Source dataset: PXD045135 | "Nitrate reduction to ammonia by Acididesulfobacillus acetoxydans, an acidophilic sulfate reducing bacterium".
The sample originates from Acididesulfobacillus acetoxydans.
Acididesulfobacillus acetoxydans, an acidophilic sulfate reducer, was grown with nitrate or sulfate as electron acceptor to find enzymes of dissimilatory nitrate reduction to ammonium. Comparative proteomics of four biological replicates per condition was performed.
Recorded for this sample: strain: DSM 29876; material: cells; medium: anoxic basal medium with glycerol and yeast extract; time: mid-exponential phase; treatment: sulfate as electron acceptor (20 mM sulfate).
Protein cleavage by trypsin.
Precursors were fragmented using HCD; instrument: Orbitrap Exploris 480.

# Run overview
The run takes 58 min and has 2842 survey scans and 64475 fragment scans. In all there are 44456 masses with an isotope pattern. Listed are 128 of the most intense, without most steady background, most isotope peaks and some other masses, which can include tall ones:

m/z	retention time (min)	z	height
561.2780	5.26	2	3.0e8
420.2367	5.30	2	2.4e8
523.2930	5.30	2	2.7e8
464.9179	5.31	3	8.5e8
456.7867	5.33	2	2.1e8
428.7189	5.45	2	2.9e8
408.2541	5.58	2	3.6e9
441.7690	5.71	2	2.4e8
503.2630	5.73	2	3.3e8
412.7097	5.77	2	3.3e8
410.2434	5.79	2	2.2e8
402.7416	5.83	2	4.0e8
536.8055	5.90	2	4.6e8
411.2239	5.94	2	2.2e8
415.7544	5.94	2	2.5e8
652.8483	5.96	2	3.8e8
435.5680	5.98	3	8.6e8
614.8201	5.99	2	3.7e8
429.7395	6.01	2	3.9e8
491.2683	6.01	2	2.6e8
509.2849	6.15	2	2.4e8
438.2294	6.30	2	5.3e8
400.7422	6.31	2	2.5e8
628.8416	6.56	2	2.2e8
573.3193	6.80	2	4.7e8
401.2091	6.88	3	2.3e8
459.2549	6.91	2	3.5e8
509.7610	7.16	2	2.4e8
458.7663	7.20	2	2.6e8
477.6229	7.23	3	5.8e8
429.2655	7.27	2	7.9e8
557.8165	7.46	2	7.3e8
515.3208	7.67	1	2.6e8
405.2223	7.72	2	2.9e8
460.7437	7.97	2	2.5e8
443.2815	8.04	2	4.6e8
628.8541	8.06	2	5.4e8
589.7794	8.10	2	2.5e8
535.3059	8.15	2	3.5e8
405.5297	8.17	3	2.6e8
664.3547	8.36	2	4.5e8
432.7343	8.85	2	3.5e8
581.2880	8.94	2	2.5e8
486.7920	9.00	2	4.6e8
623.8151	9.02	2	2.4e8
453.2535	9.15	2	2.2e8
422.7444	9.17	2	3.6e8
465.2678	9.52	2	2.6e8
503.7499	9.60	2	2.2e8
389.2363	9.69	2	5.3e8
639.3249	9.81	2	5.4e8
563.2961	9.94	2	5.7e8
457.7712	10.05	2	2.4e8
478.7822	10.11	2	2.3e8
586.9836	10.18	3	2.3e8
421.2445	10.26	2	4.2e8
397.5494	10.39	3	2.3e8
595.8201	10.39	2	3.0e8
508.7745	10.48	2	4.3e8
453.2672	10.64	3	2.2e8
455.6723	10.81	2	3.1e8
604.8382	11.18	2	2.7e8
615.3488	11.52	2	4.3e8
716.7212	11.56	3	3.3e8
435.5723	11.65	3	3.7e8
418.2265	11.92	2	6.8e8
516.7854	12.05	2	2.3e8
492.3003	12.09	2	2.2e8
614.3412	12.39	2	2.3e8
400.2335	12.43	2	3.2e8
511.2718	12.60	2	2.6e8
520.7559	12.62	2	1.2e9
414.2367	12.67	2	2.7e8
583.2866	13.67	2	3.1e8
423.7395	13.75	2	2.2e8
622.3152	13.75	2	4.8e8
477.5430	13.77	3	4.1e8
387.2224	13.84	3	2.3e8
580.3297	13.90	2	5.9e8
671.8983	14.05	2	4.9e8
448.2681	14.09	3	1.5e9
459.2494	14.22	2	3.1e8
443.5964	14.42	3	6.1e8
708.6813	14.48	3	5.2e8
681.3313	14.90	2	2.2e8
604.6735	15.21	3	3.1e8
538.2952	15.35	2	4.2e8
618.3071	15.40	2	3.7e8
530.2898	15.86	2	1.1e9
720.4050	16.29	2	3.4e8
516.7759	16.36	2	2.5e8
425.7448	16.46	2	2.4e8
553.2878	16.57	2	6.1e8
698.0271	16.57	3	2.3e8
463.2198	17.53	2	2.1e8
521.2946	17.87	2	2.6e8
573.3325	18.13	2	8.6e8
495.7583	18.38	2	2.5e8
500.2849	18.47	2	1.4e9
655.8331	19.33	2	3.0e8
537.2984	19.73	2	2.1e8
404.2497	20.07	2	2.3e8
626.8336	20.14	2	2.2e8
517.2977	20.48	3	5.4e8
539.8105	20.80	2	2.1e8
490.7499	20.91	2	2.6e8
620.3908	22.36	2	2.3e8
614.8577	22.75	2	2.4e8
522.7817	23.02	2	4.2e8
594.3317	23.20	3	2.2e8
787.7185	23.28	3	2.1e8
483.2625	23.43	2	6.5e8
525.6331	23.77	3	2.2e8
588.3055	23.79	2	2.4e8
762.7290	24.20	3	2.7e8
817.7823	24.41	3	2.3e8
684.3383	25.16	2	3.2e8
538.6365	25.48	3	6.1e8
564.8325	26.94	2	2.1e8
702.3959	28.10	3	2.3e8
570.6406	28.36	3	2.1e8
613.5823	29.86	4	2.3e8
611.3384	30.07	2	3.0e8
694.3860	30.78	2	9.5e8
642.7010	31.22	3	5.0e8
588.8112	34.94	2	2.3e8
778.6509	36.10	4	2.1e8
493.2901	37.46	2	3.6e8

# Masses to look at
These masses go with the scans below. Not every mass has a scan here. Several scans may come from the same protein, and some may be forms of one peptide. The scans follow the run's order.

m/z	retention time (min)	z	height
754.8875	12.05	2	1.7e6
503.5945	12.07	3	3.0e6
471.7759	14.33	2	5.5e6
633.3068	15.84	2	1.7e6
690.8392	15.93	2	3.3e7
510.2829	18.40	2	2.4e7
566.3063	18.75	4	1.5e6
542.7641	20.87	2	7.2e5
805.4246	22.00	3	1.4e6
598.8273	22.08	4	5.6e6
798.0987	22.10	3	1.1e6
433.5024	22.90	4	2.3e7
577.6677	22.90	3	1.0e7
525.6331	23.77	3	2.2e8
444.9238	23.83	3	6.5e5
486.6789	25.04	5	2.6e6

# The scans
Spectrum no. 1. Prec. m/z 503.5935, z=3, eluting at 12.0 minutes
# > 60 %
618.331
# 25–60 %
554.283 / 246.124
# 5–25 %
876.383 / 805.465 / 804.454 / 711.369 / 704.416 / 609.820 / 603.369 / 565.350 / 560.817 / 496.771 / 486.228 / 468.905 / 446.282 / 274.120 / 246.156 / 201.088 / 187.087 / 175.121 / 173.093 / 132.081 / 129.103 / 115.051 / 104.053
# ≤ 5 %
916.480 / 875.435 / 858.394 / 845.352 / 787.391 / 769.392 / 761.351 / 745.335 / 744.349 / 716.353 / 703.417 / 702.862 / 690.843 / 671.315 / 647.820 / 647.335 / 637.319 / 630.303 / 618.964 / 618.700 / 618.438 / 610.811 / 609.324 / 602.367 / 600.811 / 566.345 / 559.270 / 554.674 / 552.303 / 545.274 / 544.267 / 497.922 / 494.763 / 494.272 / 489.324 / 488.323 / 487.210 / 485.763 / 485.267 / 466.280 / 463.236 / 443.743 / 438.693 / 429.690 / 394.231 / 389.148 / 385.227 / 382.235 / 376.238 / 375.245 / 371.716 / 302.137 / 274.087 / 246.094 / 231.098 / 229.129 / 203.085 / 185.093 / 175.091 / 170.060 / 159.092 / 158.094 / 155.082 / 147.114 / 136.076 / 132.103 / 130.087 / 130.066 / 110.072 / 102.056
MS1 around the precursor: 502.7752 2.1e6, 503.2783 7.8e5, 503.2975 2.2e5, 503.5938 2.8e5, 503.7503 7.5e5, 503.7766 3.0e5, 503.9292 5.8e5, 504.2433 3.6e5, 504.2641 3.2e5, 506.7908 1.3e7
Suggested sequence: SWDNDRAVVYRK (confident, 99%)
From: Pyruvate, phosphate dikinase (DEACI_1288, A0A8S0X7P4)
Ions assigned: 147.114: y(1); 466.280: y(3); 565.350: y(4); 446.282: y(7)++; 560.817: y(9)++; 618.331: y(10)++; 711.369: y(11)++; 274.120: b(2); 389.148: b(3); 845.352: b(7); 129.103: y(1)-H2O; 130.087: y(1)-NH3; 552.303: y(9)-NH3++; 609.324: y(10)-H2O++; 609.820: y(10)-NH3++; 702.862: y(11)-NH3++; 246.124: a(2); 497.922: precursor-NH3+++; 136.076: Imm-Y; 159.092: Imm-W

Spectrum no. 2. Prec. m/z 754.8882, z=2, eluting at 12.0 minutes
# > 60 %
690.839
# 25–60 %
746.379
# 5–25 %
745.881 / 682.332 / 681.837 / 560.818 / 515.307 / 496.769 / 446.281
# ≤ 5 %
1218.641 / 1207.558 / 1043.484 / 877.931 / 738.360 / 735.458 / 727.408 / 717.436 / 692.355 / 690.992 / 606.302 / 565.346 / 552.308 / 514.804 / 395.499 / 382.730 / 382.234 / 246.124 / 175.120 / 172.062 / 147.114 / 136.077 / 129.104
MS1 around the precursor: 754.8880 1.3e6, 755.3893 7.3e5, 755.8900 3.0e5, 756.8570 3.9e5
Same neutral mass as scan 1, at another charge and at about the same time. Shared peaks include that scan's y(1), y(4), y(7)++ and y(9)++.
Suggested sequence: SWDNDRAVVYRK (confident, 99%)
From: Pyruvate, phosphate dikinase (DEACI_1288, A0A8S0X7P4)
Ions assigned: 147.114: y(1); 565.346: y(4); 735.458: y(6); 446.281: y(7)++; 560.818: y(9)++; 1043.484: b(9); 681.837: b(11)++; 129.104: y(1)-H2O; 552.308: y(9)-NH3++; 1218.641: y(10)-NH3; 246.124: a(2); 745.881: precursor-H2O++; 746.379: precursor-NH3++; 136.077: Imm-Y

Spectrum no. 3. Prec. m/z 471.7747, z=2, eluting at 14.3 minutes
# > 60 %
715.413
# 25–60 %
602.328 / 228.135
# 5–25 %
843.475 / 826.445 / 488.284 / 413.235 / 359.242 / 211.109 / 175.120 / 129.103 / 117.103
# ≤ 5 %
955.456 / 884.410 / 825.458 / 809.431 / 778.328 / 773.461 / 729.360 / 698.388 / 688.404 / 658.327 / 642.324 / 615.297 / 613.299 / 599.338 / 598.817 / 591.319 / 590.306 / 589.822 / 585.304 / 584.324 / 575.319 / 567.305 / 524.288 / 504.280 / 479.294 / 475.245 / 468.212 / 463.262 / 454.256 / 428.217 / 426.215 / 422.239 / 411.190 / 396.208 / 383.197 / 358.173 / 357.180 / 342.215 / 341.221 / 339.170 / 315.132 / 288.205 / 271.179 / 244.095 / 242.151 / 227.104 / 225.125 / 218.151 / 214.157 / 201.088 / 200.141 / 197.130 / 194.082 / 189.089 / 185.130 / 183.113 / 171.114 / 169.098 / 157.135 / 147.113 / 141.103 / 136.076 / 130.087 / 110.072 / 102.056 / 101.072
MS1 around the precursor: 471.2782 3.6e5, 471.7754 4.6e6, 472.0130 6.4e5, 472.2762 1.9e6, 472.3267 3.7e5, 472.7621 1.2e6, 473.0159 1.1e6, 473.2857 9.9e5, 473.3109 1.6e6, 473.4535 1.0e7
Suggested sequence: VQLNEAIR (confident, 99%)
From: Pyruvate, phosphate dikinase (DEACI_1288, A0A8S0X7P4)
Ions assigned: 175.120: y(1); 288.205: y(2); 359.242: y(3); 488.284: y(4); 602.328: y(5); 715.413: y(6); 843.475: y(7); 422.239: y(7)++; 228.135: b(2); 341.221: b(3); 271.179: y(2)-NH3; 342.215: y(3)-NH3; 584.324: y(5)-H2O; 585.304: y(5)-NH3; 698.388: y(6)-NH3; 825.458: y(7)-H2O; 826.445: y(7)-NH3; 413.235: y(7)-H2O++; 211.109: b(2)-NH3; 200.141: a(2); 463.262: precursor-NH3++; 157.135: int AI-CO; 185.130: int AI; 201.088: int EA; 214.157: int QL-CO; 242.151: int QL; 244.095: int NE; 315.132: int NEA; 339.170: int LNE-H2O; 357.180: int LNE; 428.217: int LNEA; 101.072: Imm-Q; 102.056: Imm-E

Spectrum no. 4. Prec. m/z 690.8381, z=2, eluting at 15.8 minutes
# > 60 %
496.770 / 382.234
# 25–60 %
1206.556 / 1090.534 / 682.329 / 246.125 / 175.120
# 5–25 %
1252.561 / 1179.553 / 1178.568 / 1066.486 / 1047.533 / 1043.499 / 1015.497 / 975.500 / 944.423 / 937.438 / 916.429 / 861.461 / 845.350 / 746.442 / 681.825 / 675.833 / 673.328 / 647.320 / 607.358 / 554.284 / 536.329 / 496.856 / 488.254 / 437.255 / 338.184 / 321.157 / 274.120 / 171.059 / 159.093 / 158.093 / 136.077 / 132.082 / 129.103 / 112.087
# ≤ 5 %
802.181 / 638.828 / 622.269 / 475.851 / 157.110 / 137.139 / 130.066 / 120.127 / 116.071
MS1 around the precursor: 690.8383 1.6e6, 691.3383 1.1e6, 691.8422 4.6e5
Relative to scan 1, the neutral mass is about 128.10 Da lighter. The peaks in common include that scan's b(2) and b(7). Shifted by that mass, divided by the ion's charge: scan 1's y(3) to 338.184 (y(2) here), y(4) to 437.255 (y(3) here), y(7)++ to 382.234 (y(6)++ here), y(9)++ to 496.770 (y(8)++ here), y(10)++ to 554.284 (y(9)++ here).
Suggested sequence: SWDNDRAVVYR (confident, 99%)
From: Pyruvate, phosphate dikinase (DEACI_1288, A0A8S0X7P4)
Ions assigned: 175.120: y(1); 338.184: y(2); 437.255: y(3); 536.329: y(4); 607.358: y(5); 382.234: y(6)++; 496.770: y(8)++; 554.284: y(9)++; 647.320: y(10)++; 274.120: b(2); 845.350: b(7); 944.423: b(8); 1043.499: b(9); 1206.556: b(10); 157.110: y(1)-H2O; 158.093: y(1)-NH3; 321.157: y(2)-NH3; 746.442: y(6)-NH3; 861.461: y(7)-NH3; 975.500: y(8)-NH3; 488.254: y(8)-NH3++; 1090.534: y(9)-NH3; 246.125: a(2); 916.429: a(8); 1015.497: a(9); 1178.568: a(10); 681.825: precursor-H2O++; 682.329: precursor-NH3++; 112.087: Imm-R-NH3; 136.077: Imm-Y; 159.093: Imm-W

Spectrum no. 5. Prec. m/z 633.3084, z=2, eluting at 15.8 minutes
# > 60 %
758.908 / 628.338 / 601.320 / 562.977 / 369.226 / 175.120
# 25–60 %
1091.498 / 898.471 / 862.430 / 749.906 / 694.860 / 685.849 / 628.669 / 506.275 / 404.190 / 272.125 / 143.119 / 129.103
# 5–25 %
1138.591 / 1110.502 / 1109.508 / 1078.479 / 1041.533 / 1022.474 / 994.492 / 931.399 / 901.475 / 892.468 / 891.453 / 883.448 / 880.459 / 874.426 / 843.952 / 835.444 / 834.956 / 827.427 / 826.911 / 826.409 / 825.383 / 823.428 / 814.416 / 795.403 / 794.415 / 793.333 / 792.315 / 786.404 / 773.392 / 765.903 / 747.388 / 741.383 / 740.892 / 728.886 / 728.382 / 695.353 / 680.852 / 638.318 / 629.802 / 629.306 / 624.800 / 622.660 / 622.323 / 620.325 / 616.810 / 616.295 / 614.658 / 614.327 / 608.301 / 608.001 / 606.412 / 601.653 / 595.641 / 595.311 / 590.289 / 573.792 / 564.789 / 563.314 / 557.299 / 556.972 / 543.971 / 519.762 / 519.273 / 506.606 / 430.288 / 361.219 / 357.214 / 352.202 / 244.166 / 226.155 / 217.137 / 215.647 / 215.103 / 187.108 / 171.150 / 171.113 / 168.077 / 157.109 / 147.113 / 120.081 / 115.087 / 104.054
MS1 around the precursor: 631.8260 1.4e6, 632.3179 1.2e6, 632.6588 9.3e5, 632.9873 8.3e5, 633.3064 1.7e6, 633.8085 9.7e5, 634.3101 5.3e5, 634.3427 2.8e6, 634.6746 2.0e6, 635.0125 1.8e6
Suggested sequence: AVFRSWDNDR (probable, 95%)
From: Pyruvate, phosphate dikinase (DEACI_1288, A0A8S0X7P4)
Ions assigned: 175.120: y(1); 404.190: y(3); 792.315: y(6); 171.113: b(2); 747.388: b(6); 862.430: b(7); 1091.498: b(9); 157.109: y(1)-H2O; 931.399: y(7)-NH3; 1078.479: y(8)-NH3; 143.119: a(2); 624.800: precursor-NH3++; 120.081: Imm-F

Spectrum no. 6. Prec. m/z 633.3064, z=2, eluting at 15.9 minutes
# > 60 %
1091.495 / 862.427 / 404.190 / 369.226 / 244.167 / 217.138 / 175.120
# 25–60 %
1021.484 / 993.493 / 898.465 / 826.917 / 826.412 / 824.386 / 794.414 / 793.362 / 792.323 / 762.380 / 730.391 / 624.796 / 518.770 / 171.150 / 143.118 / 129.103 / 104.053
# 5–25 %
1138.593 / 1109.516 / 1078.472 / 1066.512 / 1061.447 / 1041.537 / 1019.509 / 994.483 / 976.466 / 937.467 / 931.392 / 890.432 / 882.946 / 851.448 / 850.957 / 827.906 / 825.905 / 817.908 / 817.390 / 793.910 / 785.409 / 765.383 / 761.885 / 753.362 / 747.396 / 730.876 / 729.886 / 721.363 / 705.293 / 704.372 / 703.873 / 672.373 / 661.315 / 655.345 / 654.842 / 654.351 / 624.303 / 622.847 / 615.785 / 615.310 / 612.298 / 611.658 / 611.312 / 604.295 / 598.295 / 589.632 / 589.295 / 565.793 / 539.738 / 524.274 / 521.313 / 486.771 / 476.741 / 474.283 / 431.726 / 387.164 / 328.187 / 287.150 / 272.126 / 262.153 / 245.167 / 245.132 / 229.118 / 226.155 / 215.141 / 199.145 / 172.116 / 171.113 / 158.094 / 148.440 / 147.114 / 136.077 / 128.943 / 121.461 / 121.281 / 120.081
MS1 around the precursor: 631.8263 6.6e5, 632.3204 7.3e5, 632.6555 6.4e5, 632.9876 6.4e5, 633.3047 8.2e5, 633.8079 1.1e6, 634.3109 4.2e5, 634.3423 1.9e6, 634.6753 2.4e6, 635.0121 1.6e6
Same precursor as scan 5 and at about the same time. Shared peaks include that scan's b(2), b(6), b(7), b(9), y(1), y(3) and y(6).
Suggested sequence: AVFRSWDNDR (confident, 99%)
From: Pyruvate, phosphate dikinase (DEACI_1288, A0A8S0X7P4)
Ions assigned: 175.120: y(1); 404.190: y(3); 705.293: y(5); 792.323: y(6); 171.113: b(2); 474.283: b(4); 747.396: b(6); 862.427: b(7); 976.466: b(8); 1091.495: b(9); 158.094: y(1)-NH3; 387.164: y(3)-NH3; 1078.472: y(8)-NH3; 539.738: y(8)-NH3++; 143.118: a(2); 624.303: precursor-H2O++; 624.796: precursor-NH3++; 120.081: Imm-F
Probable second peptide in the scan: VVEIYGPESSGK (2+), giving 147.114: y(1); 199.145: b(2); 328.187: b(3); 604.295: y(6); 661.315: y(7); 824.386: y(8); 937.467: y(9); 1066.512: y(10)

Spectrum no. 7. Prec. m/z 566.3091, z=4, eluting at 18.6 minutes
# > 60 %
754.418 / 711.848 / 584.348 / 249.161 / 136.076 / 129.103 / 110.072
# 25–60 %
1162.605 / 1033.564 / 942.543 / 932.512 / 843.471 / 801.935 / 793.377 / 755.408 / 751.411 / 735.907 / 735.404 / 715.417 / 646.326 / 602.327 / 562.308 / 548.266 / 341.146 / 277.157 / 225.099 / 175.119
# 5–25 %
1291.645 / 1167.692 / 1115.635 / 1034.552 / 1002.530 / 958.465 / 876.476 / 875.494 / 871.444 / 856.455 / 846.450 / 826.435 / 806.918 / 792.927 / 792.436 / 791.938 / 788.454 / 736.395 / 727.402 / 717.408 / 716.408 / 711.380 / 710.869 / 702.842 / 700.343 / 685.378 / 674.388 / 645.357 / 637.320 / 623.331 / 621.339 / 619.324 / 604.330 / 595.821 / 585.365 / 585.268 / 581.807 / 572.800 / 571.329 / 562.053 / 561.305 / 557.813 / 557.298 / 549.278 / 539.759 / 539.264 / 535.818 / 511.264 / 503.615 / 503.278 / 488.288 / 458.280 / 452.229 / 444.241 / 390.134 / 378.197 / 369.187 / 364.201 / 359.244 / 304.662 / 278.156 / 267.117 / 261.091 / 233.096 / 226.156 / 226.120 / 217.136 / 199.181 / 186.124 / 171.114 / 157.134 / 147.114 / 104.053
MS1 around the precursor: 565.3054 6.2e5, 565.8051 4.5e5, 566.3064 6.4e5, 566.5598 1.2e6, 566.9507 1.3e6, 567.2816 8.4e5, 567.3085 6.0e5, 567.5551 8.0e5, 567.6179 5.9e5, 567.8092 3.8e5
Compared with scan 3, the neutral mass is about 1319.67 Da heavier. Shared peaks include scan 3's y(1), y(3), y(4), y(5), y(6) and y(7).
Suggested sequence: HSTGKPFPQDPKVQLNEAIR (confident, 99%)
From: Pyruvate, phosphate dikinase (DEACI_1288, A0A8S0X7P4)
Ions assigned: 175.119: y(1); 359.244: y(3); 488.288: y(4); 602.327: y(5); 715.417: y(6); 843.471: y(7); 942.543: y(8); 535.818: y(9)++; 1167.692: y(10); 584.348: y(10)++; 754.418: y(13)++; 503.278: y(13)+++; 876.476: y(15)++; 225.099: b(2); 511.264: b(5); 304.662: b(6)++; 378.197: b(7)++; 548.266: b(10)++; 539.264: b(10)-H2O++; 562.053: precursor-NH3++++; 341.146: int PQD; 585.268: int PFPQD; 110.072: Imm-H; 562.308: precursor-NH3++++ isotope
Probable second peptide in the scan: IYMEETGSALEEAKK (3+), giving 147.114: y(1); 277.157: b(2); 604.330: y(5); 788.454: y(7); 932.512: y(9); 1162.605: y(11); 1291.645: y(12)

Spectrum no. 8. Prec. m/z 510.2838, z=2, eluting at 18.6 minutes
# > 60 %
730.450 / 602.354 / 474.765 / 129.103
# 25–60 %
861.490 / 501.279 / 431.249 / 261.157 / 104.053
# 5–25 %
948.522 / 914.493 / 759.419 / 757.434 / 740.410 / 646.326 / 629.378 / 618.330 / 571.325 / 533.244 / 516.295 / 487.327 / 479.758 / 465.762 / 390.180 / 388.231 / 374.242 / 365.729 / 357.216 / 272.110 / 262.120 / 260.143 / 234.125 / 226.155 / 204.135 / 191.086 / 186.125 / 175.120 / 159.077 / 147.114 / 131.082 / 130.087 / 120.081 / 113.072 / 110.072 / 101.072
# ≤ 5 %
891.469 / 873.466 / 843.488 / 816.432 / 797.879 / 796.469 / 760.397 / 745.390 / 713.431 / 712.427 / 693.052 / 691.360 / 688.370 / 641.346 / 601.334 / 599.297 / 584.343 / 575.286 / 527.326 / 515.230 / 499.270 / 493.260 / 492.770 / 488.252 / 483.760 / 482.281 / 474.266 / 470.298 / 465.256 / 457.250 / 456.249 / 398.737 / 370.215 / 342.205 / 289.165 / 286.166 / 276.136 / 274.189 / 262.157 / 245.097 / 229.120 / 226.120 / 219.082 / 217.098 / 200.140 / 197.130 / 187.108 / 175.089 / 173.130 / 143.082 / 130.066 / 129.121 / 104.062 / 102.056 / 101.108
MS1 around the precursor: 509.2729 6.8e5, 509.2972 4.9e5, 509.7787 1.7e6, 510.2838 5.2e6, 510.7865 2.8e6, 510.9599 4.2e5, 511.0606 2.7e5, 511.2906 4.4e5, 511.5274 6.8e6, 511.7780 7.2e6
Suggested sequence: ASMKDLLGGK (confident, 99%)
From: Pyruvate, phosphate dikinase (DEACI_1288, A0A8S0X7P4)
Ions assigned: 147.114: y(1); 204.135: y(2); 261.157: y(3); 374.242: y(4); 487.327: y(5); 602.354: y(6); 730.450: y(7); 365.729: y(7)++; 861.490: y(8); 431.249: y(8)++; 948.522: y(9); 474.765: y(9)++; 159.077: b(2); 533.244: b(5); 646.326: b(6); 816.432: b(8); 129.103: y(1)-H2O; 130.087: y(1)-NH3; 186.125: y(2)-H2O; 187.108: y(2)-NH3; 357.216: y(4)-NH3; 470.298: y(5)-NH3; 584.343: y(6)-H2O; 843.488: y(8)-H2O; 465.762: y(9)-H2O++; 272.110: b(3)-H2O; 515.230: b(5)-H2O; 131.082: a(2); 618.330: a(6); 501.279: precursor-H2O++; 191.086: int SM-CO; 219.082: int SM; 229.120: int DL; 260.143: int MK; 342.205: int DLL; 101.108: Imm-K; 104.053: Imm-M
Probable second peptide in the scan: NFQIQVNR (2+), giving 175.120: y(1); 262.120: b(2); 289.165: y(2); 388.231: y(3); 390.180: b(3); 516.295: y(4); 629.378: y(5); 757.434: y(6)

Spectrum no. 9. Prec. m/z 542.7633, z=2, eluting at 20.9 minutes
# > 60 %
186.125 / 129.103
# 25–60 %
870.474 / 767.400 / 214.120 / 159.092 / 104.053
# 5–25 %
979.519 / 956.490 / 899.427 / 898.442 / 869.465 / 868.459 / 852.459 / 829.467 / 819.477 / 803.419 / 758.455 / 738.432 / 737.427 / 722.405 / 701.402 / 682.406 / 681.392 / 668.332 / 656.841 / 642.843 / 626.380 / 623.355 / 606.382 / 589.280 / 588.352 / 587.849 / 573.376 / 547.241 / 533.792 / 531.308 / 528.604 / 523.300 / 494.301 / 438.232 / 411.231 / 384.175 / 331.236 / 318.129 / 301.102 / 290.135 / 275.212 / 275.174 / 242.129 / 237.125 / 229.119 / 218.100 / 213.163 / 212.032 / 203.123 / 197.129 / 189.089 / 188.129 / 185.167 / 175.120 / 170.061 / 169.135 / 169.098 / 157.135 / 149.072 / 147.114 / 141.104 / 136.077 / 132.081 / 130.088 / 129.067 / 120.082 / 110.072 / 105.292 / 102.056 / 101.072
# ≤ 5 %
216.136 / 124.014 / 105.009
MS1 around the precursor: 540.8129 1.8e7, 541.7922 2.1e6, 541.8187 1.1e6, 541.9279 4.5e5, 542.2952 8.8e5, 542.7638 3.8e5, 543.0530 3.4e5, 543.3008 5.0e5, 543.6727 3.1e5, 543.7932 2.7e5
Suggested sequence: WMVTEYQK (confident, 99%)
From: Pyruvate, phosphate dikinase (DEACI_1288, A0A8S0X7P4)
Ions assigned: 147.114: y(1); 275.174: y(2); 668.332: y(5); 767.400: y(6); 898.442: y(7); 318.129: b(2); 129.103: y(1)-H2O; 130.088: y(1)-NH3; 290.135: a(2); 101.072: Imm-Q; 102.056: Imm-E; 104.053: Imm-M; 136.077: Imm-Y; 159.092: Imm-W

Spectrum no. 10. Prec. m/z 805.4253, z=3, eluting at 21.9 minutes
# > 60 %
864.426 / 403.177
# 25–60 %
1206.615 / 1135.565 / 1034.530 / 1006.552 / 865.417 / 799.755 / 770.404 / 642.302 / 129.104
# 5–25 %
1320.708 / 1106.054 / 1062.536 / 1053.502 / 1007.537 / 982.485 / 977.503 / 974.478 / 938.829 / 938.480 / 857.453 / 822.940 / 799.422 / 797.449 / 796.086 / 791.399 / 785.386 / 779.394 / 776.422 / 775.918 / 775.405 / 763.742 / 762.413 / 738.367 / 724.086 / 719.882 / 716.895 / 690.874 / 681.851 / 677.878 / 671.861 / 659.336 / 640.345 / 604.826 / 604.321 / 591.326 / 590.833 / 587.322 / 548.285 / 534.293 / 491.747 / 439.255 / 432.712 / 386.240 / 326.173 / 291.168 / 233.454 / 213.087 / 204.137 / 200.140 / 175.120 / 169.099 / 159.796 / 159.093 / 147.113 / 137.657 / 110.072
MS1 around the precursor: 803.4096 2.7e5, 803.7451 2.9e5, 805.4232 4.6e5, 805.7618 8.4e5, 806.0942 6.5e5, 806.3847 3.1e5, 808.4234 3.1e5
Suggested sequence: no confident match

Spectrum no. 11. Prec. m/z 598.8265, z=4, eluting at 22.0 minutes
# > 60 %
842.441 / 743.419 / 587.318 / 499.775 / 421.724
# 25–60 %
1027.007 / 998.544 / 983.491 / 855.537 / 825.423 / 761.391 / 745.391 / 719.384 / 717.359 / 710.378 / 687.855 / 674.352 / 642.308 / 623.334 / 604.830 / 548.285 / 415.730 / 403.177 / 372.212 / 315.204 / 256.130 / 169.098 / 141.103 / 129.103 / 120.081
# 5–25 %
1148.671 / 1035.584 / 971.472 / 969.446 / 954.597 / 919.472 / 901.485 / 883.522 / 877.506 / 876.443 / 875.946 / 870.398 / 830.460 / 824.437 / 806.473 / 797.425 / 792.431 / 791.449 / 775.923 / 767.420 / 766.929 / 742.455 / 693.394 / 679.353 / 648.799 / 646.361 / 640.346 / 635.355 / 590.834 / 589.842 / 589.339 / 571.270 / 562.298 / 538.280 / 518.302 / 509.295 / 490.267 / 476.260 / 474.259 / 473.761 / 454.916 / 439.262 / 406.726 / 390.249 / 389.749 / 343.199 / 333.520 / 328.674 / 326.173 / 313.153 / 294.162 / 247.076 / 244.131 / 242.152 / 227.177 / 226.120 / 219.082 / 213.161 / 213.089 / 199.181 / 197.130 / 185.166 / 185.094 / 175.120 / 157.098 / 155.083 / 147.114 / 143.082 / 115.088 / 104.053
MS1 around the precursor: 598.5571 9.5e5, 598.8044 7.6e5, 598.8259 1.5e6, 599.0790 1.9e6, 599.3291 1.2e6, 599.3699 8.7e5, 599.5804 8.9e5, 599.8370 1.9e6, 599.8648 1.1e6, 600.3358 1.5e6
Suggested sequence: RMDPAAKPDLLATGLPASPGAASGK (confident, 99%)
From: Pyruvate, phosphate dikinase (DEACI_1288, A0A8S0X7P4)
Ions assigned: 147.114: y(1); 490.267: y(6); 587.318: y(7); 294.162: y(7)++; 674.352: y(8); 745.391: y(9); 842.441: y(10); 421.724: y(10)++; 403.177: b(3); 571.270: b(5); 642.308: b(6); 548.285: b(10)++; 604.830: b(11)++; 640.346: b(12)++; 719.384: b(14)++; 775.923: b(15)++; 824.437: b(16)++; 129.103: y(1)-H2O; 328.674: y(8)-H2O++; 825.423: y(10)-NH3; 710.378: b(14)-H2O++; 766.929: b(15)-H2O++; 767.420: b(15)-NH3++; 226.120: int PGA; 256.130: int PAS; 313.153: int ASPG; 326.173: int PDL; 104.053: Imm-M
Probable second peptide in the scan: DKVLNISIPAK (2+), giving 244.131: b(2); 315.204: y(3); 343.199: b(3); 742.455: y(7); 855.537: y(8); 954.597: y(9)

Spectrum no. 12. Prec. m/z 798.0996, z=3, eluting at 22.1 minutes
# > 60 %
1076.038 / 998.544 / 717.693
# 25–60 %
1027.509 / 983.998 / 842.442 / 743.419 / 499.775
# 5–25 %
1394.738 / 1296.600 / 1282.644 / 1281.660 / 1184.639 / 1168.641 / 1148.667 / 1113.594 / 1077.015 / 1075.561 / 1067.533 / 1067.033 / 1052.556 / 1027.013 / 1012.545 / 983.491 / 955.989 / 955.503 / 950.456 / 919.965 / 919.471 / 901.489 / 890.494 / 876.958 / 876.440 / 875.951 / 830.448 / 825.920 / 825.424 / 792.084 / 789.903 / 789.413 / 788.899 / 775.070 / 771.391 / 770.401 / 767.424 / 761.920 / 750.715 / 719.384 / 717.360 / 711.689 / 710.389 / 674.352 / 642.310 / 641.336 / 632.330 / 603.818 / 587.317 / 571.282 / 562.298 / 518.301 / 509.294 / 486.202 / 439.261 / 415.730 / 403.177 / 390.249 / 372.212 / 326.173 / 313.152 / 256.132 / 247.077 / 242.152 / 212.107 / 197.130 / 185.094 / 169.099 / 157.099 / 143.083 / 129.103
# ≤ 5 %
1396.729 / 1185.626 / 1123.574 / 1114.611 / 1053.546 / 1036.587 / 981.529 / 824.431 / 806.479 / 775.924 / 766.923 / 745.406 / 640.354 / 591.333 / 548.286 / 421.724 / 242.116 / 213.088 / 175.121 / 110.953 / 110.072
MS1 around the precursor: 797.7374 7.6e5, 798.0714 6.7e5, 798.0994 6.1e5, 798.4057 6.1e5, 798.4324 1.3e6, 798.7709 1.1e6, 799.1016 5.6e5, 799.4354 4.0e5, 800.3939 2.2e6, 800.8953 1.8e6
The same neutral mass and time as scan 11, whose b(14)++, b(15)++, b(16)++, y(7), y(8), y(9), y(10) and y(10)++ recur. So this is probably the same peptide, although on its own this scan gives no match.
Suggested sequence: not identified

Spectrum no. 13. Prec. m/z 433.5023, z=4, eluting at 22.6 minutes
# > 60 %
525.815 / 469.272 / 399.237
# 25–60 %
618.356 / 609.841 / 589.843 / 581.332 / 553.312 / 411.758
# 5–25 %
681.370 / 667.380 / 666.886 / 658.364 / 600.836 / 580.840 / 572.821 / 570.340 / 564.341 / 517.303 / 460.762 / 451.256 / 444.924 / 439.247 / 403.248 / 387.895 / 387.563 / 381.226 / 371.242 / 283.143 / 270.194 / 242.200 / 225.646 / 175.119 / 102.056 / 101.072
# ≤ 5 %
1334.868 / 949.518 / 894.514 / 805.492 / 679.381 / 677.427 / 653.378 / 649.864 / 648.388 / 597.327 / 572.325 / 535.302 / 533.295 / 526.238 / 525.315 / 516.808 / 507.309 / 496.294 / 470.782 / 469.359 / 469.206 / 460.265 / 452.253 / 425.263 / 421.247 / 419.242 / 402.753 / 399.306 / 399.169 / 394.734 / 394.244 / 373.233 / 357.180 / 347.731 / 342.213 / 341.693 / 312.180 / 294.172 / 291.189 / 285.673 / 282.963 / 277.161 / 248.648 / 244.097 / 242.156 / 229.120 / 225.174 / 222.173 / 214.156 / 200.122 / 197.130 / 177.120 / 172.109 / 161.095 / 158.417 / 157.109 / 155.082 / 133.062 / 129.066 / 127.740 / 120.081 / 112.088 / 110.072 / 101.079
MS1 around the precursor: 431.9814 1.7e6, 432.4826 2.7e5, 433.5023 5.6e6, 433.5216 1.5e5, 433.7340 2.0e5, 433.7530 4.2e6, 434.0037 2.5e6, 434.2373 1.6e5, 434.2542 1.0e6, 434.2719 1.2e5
Suggested sequence: RIEPGQLDQLLHRR (confident, 99%)
From: Pyruvate, phosphate dikinase (DEACI_1288, A0A8S0X7P4)
Ions assigned: 175.119: y(1); 291.189: y(4)++; 347.731: y(5)++; 411.758: y(6)++; 469.272: y(7)++; 525.815: y(8)++; 589.843: y(9)++; 618.356: y(10)++; 666.886: y(11)++; 444.924: y(11)+++; 270.194: b(2); 399.237: b(3); 200.122: b(3)++; 496.294: b(4); 248.648: b(4)++; 553.312: b(5); 277.161: b(5)++; 681.370: b(6); 157.109: y(1)-H2O; 451.256: y(3)-NH3; 564.341: y(4)-NH3; 677.427: y(5)-NH3; 403.248: y(6)-NH3++; 460.265: y(7)-H2O++; 460.762: y(7)-NH3++; 516.808: y(8)-H2O++; 517.303: y(8)-NH3++; 580.840: y(9)-H2O++; 581.332: y(9)-NH3++; 609.841: y(10)-NH3++; 658.364: y(11)-NH3++; 381.226: b(3)-H2O; 535.302: b(5)-H2O; 242.200: a(2); 371.242: a(3); 525.315: a(5); 653.378: a(6); 155.082: int PG; 229.120: int LD; 283.143: int PGQ; 357.180: int QLD; 101.072: Imm-Q; 102.056: Imm-E; 110.072: Imm-H; 112.088: Imm-R-NH3

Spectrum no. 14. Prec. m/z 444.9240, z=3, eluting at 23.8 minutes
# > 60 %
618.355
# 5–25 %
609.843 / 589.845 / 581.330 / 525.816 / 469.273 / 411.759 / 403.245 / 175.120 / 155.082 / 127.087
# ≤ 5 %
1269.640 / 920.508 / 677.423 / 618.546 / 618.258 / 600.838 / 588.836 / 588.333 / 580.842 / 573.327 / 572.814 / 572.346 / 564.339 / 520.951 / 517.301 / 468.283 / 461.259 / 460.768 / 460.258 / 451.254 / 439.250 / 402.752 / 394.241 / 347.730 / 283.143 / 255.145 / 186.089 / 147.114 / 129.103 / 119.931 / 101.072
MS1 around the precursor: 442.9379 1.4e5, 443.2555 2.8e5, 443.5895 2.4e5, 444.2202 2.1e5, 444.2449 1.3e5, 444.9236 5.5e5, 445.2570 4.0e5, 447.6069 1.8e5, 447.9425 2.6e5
Compared with scan 13, the neutral mass is about 398.23 Da lighter. Recurring here: scan 13's y(1), y(5)++, y(6)++, y(7)++, y(8)++, y(9)++ and y(10)++. Moved by the same mass: scan 13's b(5) to 155.082 (b(2) here), b(6) to 283.143 (b(3) here).
Suggested sequence: PGQLDQLLHRR (confident, 99%)
From: Pyruvate, phosphate dikinase (DEACI_1288, A0A8S0X7P4)
Ions assigned: 175.120: y(1); 468.283: y(3); 347.730: y(5)++; 411.759: y(6)++; 469.273: y(7)++; 525.816: y(8)++; 589.845: y(9)++; 618.355: y(10)++; 155.082: b(2); 283.143: b(3); 451.254: y(3)-NH3; 564.339: y(4)-NH3; 677.423: y(5)-NH3; 403.245: y(6)-NH3++; 920.508: y(7)-NH3; 517.301: y(8)-NH3++; 580.842: y(9)-H2O++; 581.330: y(9)-NH3++; 609.843: y(10)-NH3++; 127.087: a(2); 255.145: a(3); 439.250: precursor-NH3+++; 186.089: int GQ; 101.072: Imm-Q

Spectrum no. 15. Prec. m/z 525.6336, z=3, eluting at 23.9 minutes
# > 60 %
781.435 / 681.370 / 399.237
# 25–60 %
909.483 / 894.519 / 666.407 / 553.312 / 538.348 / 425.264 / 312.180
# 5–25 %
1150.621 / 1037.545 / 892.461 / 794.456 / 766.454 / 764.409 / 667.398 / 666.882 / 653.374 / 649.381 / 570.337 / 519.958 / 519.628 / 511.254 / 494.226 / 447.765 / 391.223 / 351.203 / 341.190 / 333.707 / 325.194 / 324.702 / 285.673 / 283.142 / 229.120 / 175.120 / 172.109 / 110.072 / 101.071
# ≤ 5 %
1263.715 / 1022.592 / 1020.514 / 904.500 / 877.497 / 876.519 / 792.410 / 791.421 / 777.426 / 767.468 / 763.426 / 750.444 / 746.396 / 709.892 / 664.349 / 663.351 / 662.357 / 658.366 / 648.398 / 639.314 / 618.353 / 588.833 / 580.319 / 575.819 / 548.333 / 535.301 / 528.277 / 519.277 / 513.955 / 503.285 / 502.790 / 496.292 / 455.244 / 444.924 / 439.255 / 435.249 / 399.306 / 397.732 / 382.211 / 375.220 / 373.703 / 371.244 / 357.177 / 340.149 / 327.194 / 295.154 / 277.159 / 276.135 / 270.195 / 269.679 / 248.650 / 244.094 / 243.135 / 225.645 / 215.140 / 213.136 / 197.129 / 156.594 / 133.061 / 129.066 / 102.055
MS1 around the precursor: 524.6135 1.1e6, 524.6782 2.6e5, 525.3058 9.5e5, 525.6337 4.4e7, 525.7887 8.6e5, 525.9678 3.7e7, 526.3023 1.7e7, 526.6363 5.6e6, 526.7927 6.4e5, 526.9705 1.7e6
Against scan 13, this peptide measures about 156.10 Da lighter. Recurring here: that scan's b(2), b(3), b(4), b(4)++, b(5), b(5)++, b(6) and y(1). Shifted by that mass, divided by the ion's charge: scan 13's y(4)++ to 213.136 (y(3)++ here), y(5)++ to 269.679 (y(4)++ here), y(6)++ to 333.707 (y(5)++ here), y(7)++ to 391.223 (y(6)++ here), y(8)++ to 447.765 (y(7)++ here).
Suggested sequence: RIEPGQLDQLLHR (confident, 99%)
From: Pyruvate, phosphate dikinase (DEACI_1288, A0A8S0X7P4)
Ions assigned: 175.120: y(1); 312.180: y(2); 156.594: y(2)++; 425.264: y(3); 213.136: y(3)++; 538.348: y(4); 269.679: y(4)++; 666.407: y(5); 333.707: y(5)++; 781.435: y(6); 391.223: y(6)++; 894.519: y(7); 447.765: y(7)++; 1022.592: y(8); 588.833: y(10)++; 709.892: y(12)++; 270.195: b(2); 399.237: b(3); 496.292: b(4); 248.650: b(4)++; 553.312: b(5); 277.159: b(5)++; 681.370: b(6); 341.190: b(6)++; 794.456: b(7); 397.732: b(7)++; 909.483: b(8); 455.244: b(8)++; 1037.545: b(9); 519.277: b(9)++; 1150.621: b(10); 575.819: b(10)++; 1263.715: b(11); 295.154: y(2)-NH3; 649.381: y(5)-NH3; 325.194: y(5)-NH3++; 763.426: y(6)-H2O; 764.409: y(6)-NH3; 876.519: y(7)-H2O; 877.497: y(7)-NH3; 439.255: y(7)-NH3++; 502.790: y(8)-H2O++; 503.285: y(8)-NH3++; 580.319: y(10)-NH3++; 382.211: b(3)-NH3; 535.301: b(5)-H2O; 664.349: b(6)-NH3; 777.426: b(7)-NH3; 892.461: b(8)-NH3; 1020.514: b(9)-NH3; 371.244: a(3); 653.374: a(6); 519.628: precursor-H2O+++; 519.958: precursor-NH3+++; 215.140: int IE-CO; 229.120: int LD; 243.135: int IE; 244.094: int DQ; 283.142: int PGQ; 357.177: int QLD; 511.254: int PGQLD; 639.314: int PGQLDQ; 101.071: Imm-Q; 102.055: Imm-E; 110.072: Imm-H

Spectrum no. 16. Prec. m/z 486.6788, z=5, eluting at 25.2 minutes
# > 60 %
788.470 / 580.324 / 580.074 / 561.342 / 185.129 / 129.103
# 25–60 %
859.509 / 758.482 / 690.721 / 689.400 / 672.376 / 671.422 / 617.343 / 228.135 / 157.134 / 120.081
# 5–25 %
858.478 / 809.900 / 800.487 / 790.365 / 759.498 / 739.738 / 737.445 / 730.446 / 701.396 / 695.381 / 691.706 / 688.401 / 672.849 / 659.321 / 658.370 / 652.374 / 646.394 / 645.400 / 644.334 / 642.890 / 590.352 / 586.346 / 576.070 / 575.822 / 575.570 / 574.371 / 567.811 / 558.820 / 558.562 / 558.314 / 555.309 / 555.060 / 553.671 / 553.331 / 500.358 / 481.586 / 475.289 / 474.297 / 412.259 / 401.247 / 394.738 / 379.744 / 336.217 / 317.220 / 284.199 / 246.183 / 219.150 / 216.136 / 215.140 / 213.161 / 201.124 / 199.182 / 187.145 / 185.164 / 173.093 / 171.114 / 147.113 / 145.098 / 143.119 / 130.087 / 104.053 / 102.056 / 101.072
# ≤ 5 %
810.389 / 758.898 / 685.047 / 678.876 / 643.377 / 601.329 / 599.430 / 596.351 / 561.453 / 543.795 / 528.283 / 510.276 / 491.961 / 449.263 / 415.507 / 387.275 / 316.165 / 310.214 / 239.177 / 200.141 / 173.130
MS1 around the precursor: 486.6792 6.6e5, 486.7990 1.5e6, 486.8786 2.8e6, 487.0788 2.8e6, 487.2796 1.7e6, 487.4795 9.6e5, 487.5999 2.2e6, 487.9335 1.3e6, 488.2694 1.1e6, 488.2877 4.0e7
Suggested sequence: IVFDADRAEKLGNSGEKVILVR (likely, 80%); alternatively other (unlikely, 20%)
From: Pyruvate, phosphate dikinase (DEACI_1288, A0A8S0X7P4), if the peptide is right
Ions assigned: 387.275: y(3); 500.358: y(4); 599.430: y(5); 586.346: y(11)++; 642.890: y(12)++; 590.352: y(16)+++; 652.374: y(18)+++; 690.721: y(19)+++; 739.738: y(20)+++; 213.161: b(2); 758.898: b(14)++; 528.283: b(5)-H2O; 185.164: a(2); 102.056: Imm-E; 120.081: Imm-F
Probable second peptide in the scan: LAVQPFGLK (2+), giving 147.113: y(1); 185.129: b(2); 284.199: b(3); 317.220: y(3); 412.259: b(4); 561.342: y(5); 689.400: y(6); 788.470: y(7); 859.509: y(8)

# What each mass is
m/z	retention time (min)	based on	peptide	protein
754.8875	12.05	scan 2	SWDNDRAVVYRK	Pyruvate, phosphate dikinase (A0A8S0X7P4)
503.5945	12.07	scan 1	SWDNDRAVVYRK	Pyruvate, phosphate dikinase (A0A8S0X7P4)
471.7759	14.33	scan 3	VQLNEAIR	Pyruvate, phosphate dikinase (A0A8S0X7P4)
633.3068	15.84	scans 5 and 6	AVFRSWDNDR	Pyruvate, phosphate dikinase (A0A8S0X7P4)
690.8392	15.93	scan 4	SWDNDRAVVYR	Pyruvate, phosphate dikinase (A0A8S0X7P4)
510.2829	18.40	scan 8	ASMKDLLGGK	Pyruvate, phosphate dikinase (A0A8S0X7P4)
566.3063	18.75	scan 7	HSTGKPFPQDPKVQLNEAIR	Pyruvate, phosphate dikinase (A0A8S0X7P4)
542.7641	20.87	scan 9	WMVTEYQK	Pyruvate, phosphate dikinase (A0A8S0X7P4)
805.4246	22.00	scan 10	unlabelled	-
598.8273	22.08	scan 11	RMDPAAKPDLLATGLPASPGAASGK	Pyruvate, phosphate dikinase (A0A8S0X7P4)
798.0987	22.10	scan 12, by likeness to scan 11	RMDPAAKPDLLATGLPASPGAASGK	Pyruvate, phosphate dikinase (A0A8S0X7P4)
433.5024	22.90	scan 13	RIEPGQLDQLLHRR	Pyruvate, phosphate dikinase (A0A8S0X7P4)
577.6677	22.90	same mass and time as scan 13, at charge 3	RIEPGQLDQLLHRR	Pyruvate, phosphate dikinase (A0A8S0X7P4)
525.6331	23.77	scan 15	RIEPGQLDQLLHR	Pyruvate, phosphate dikinase (A0A8S0X7P4)
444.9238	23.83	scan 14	PGQLDQLLHRR	Pyruvate, phosphate dikinase (A0A8S0X7P4)
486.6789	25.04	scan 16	IVFDADRAEKLGNSGEKVILVR (uncertain)	Pyruvate, phosphate dikinase (A0A8S0X7P4), if the peptide is right

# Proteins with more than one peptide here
- Scans 1, 2, 3, 4, 5, 6, 7, 8, 9, 11, 13, 14 and 15: 11 peptides of Pyruvate, phosphate dikinase (DEACI_1288, A0A8S0X7P4). These scans cover residues 13-22, 177-184, 188-223 and 365-402 of its 880 residues. Scan 16 may belong here too.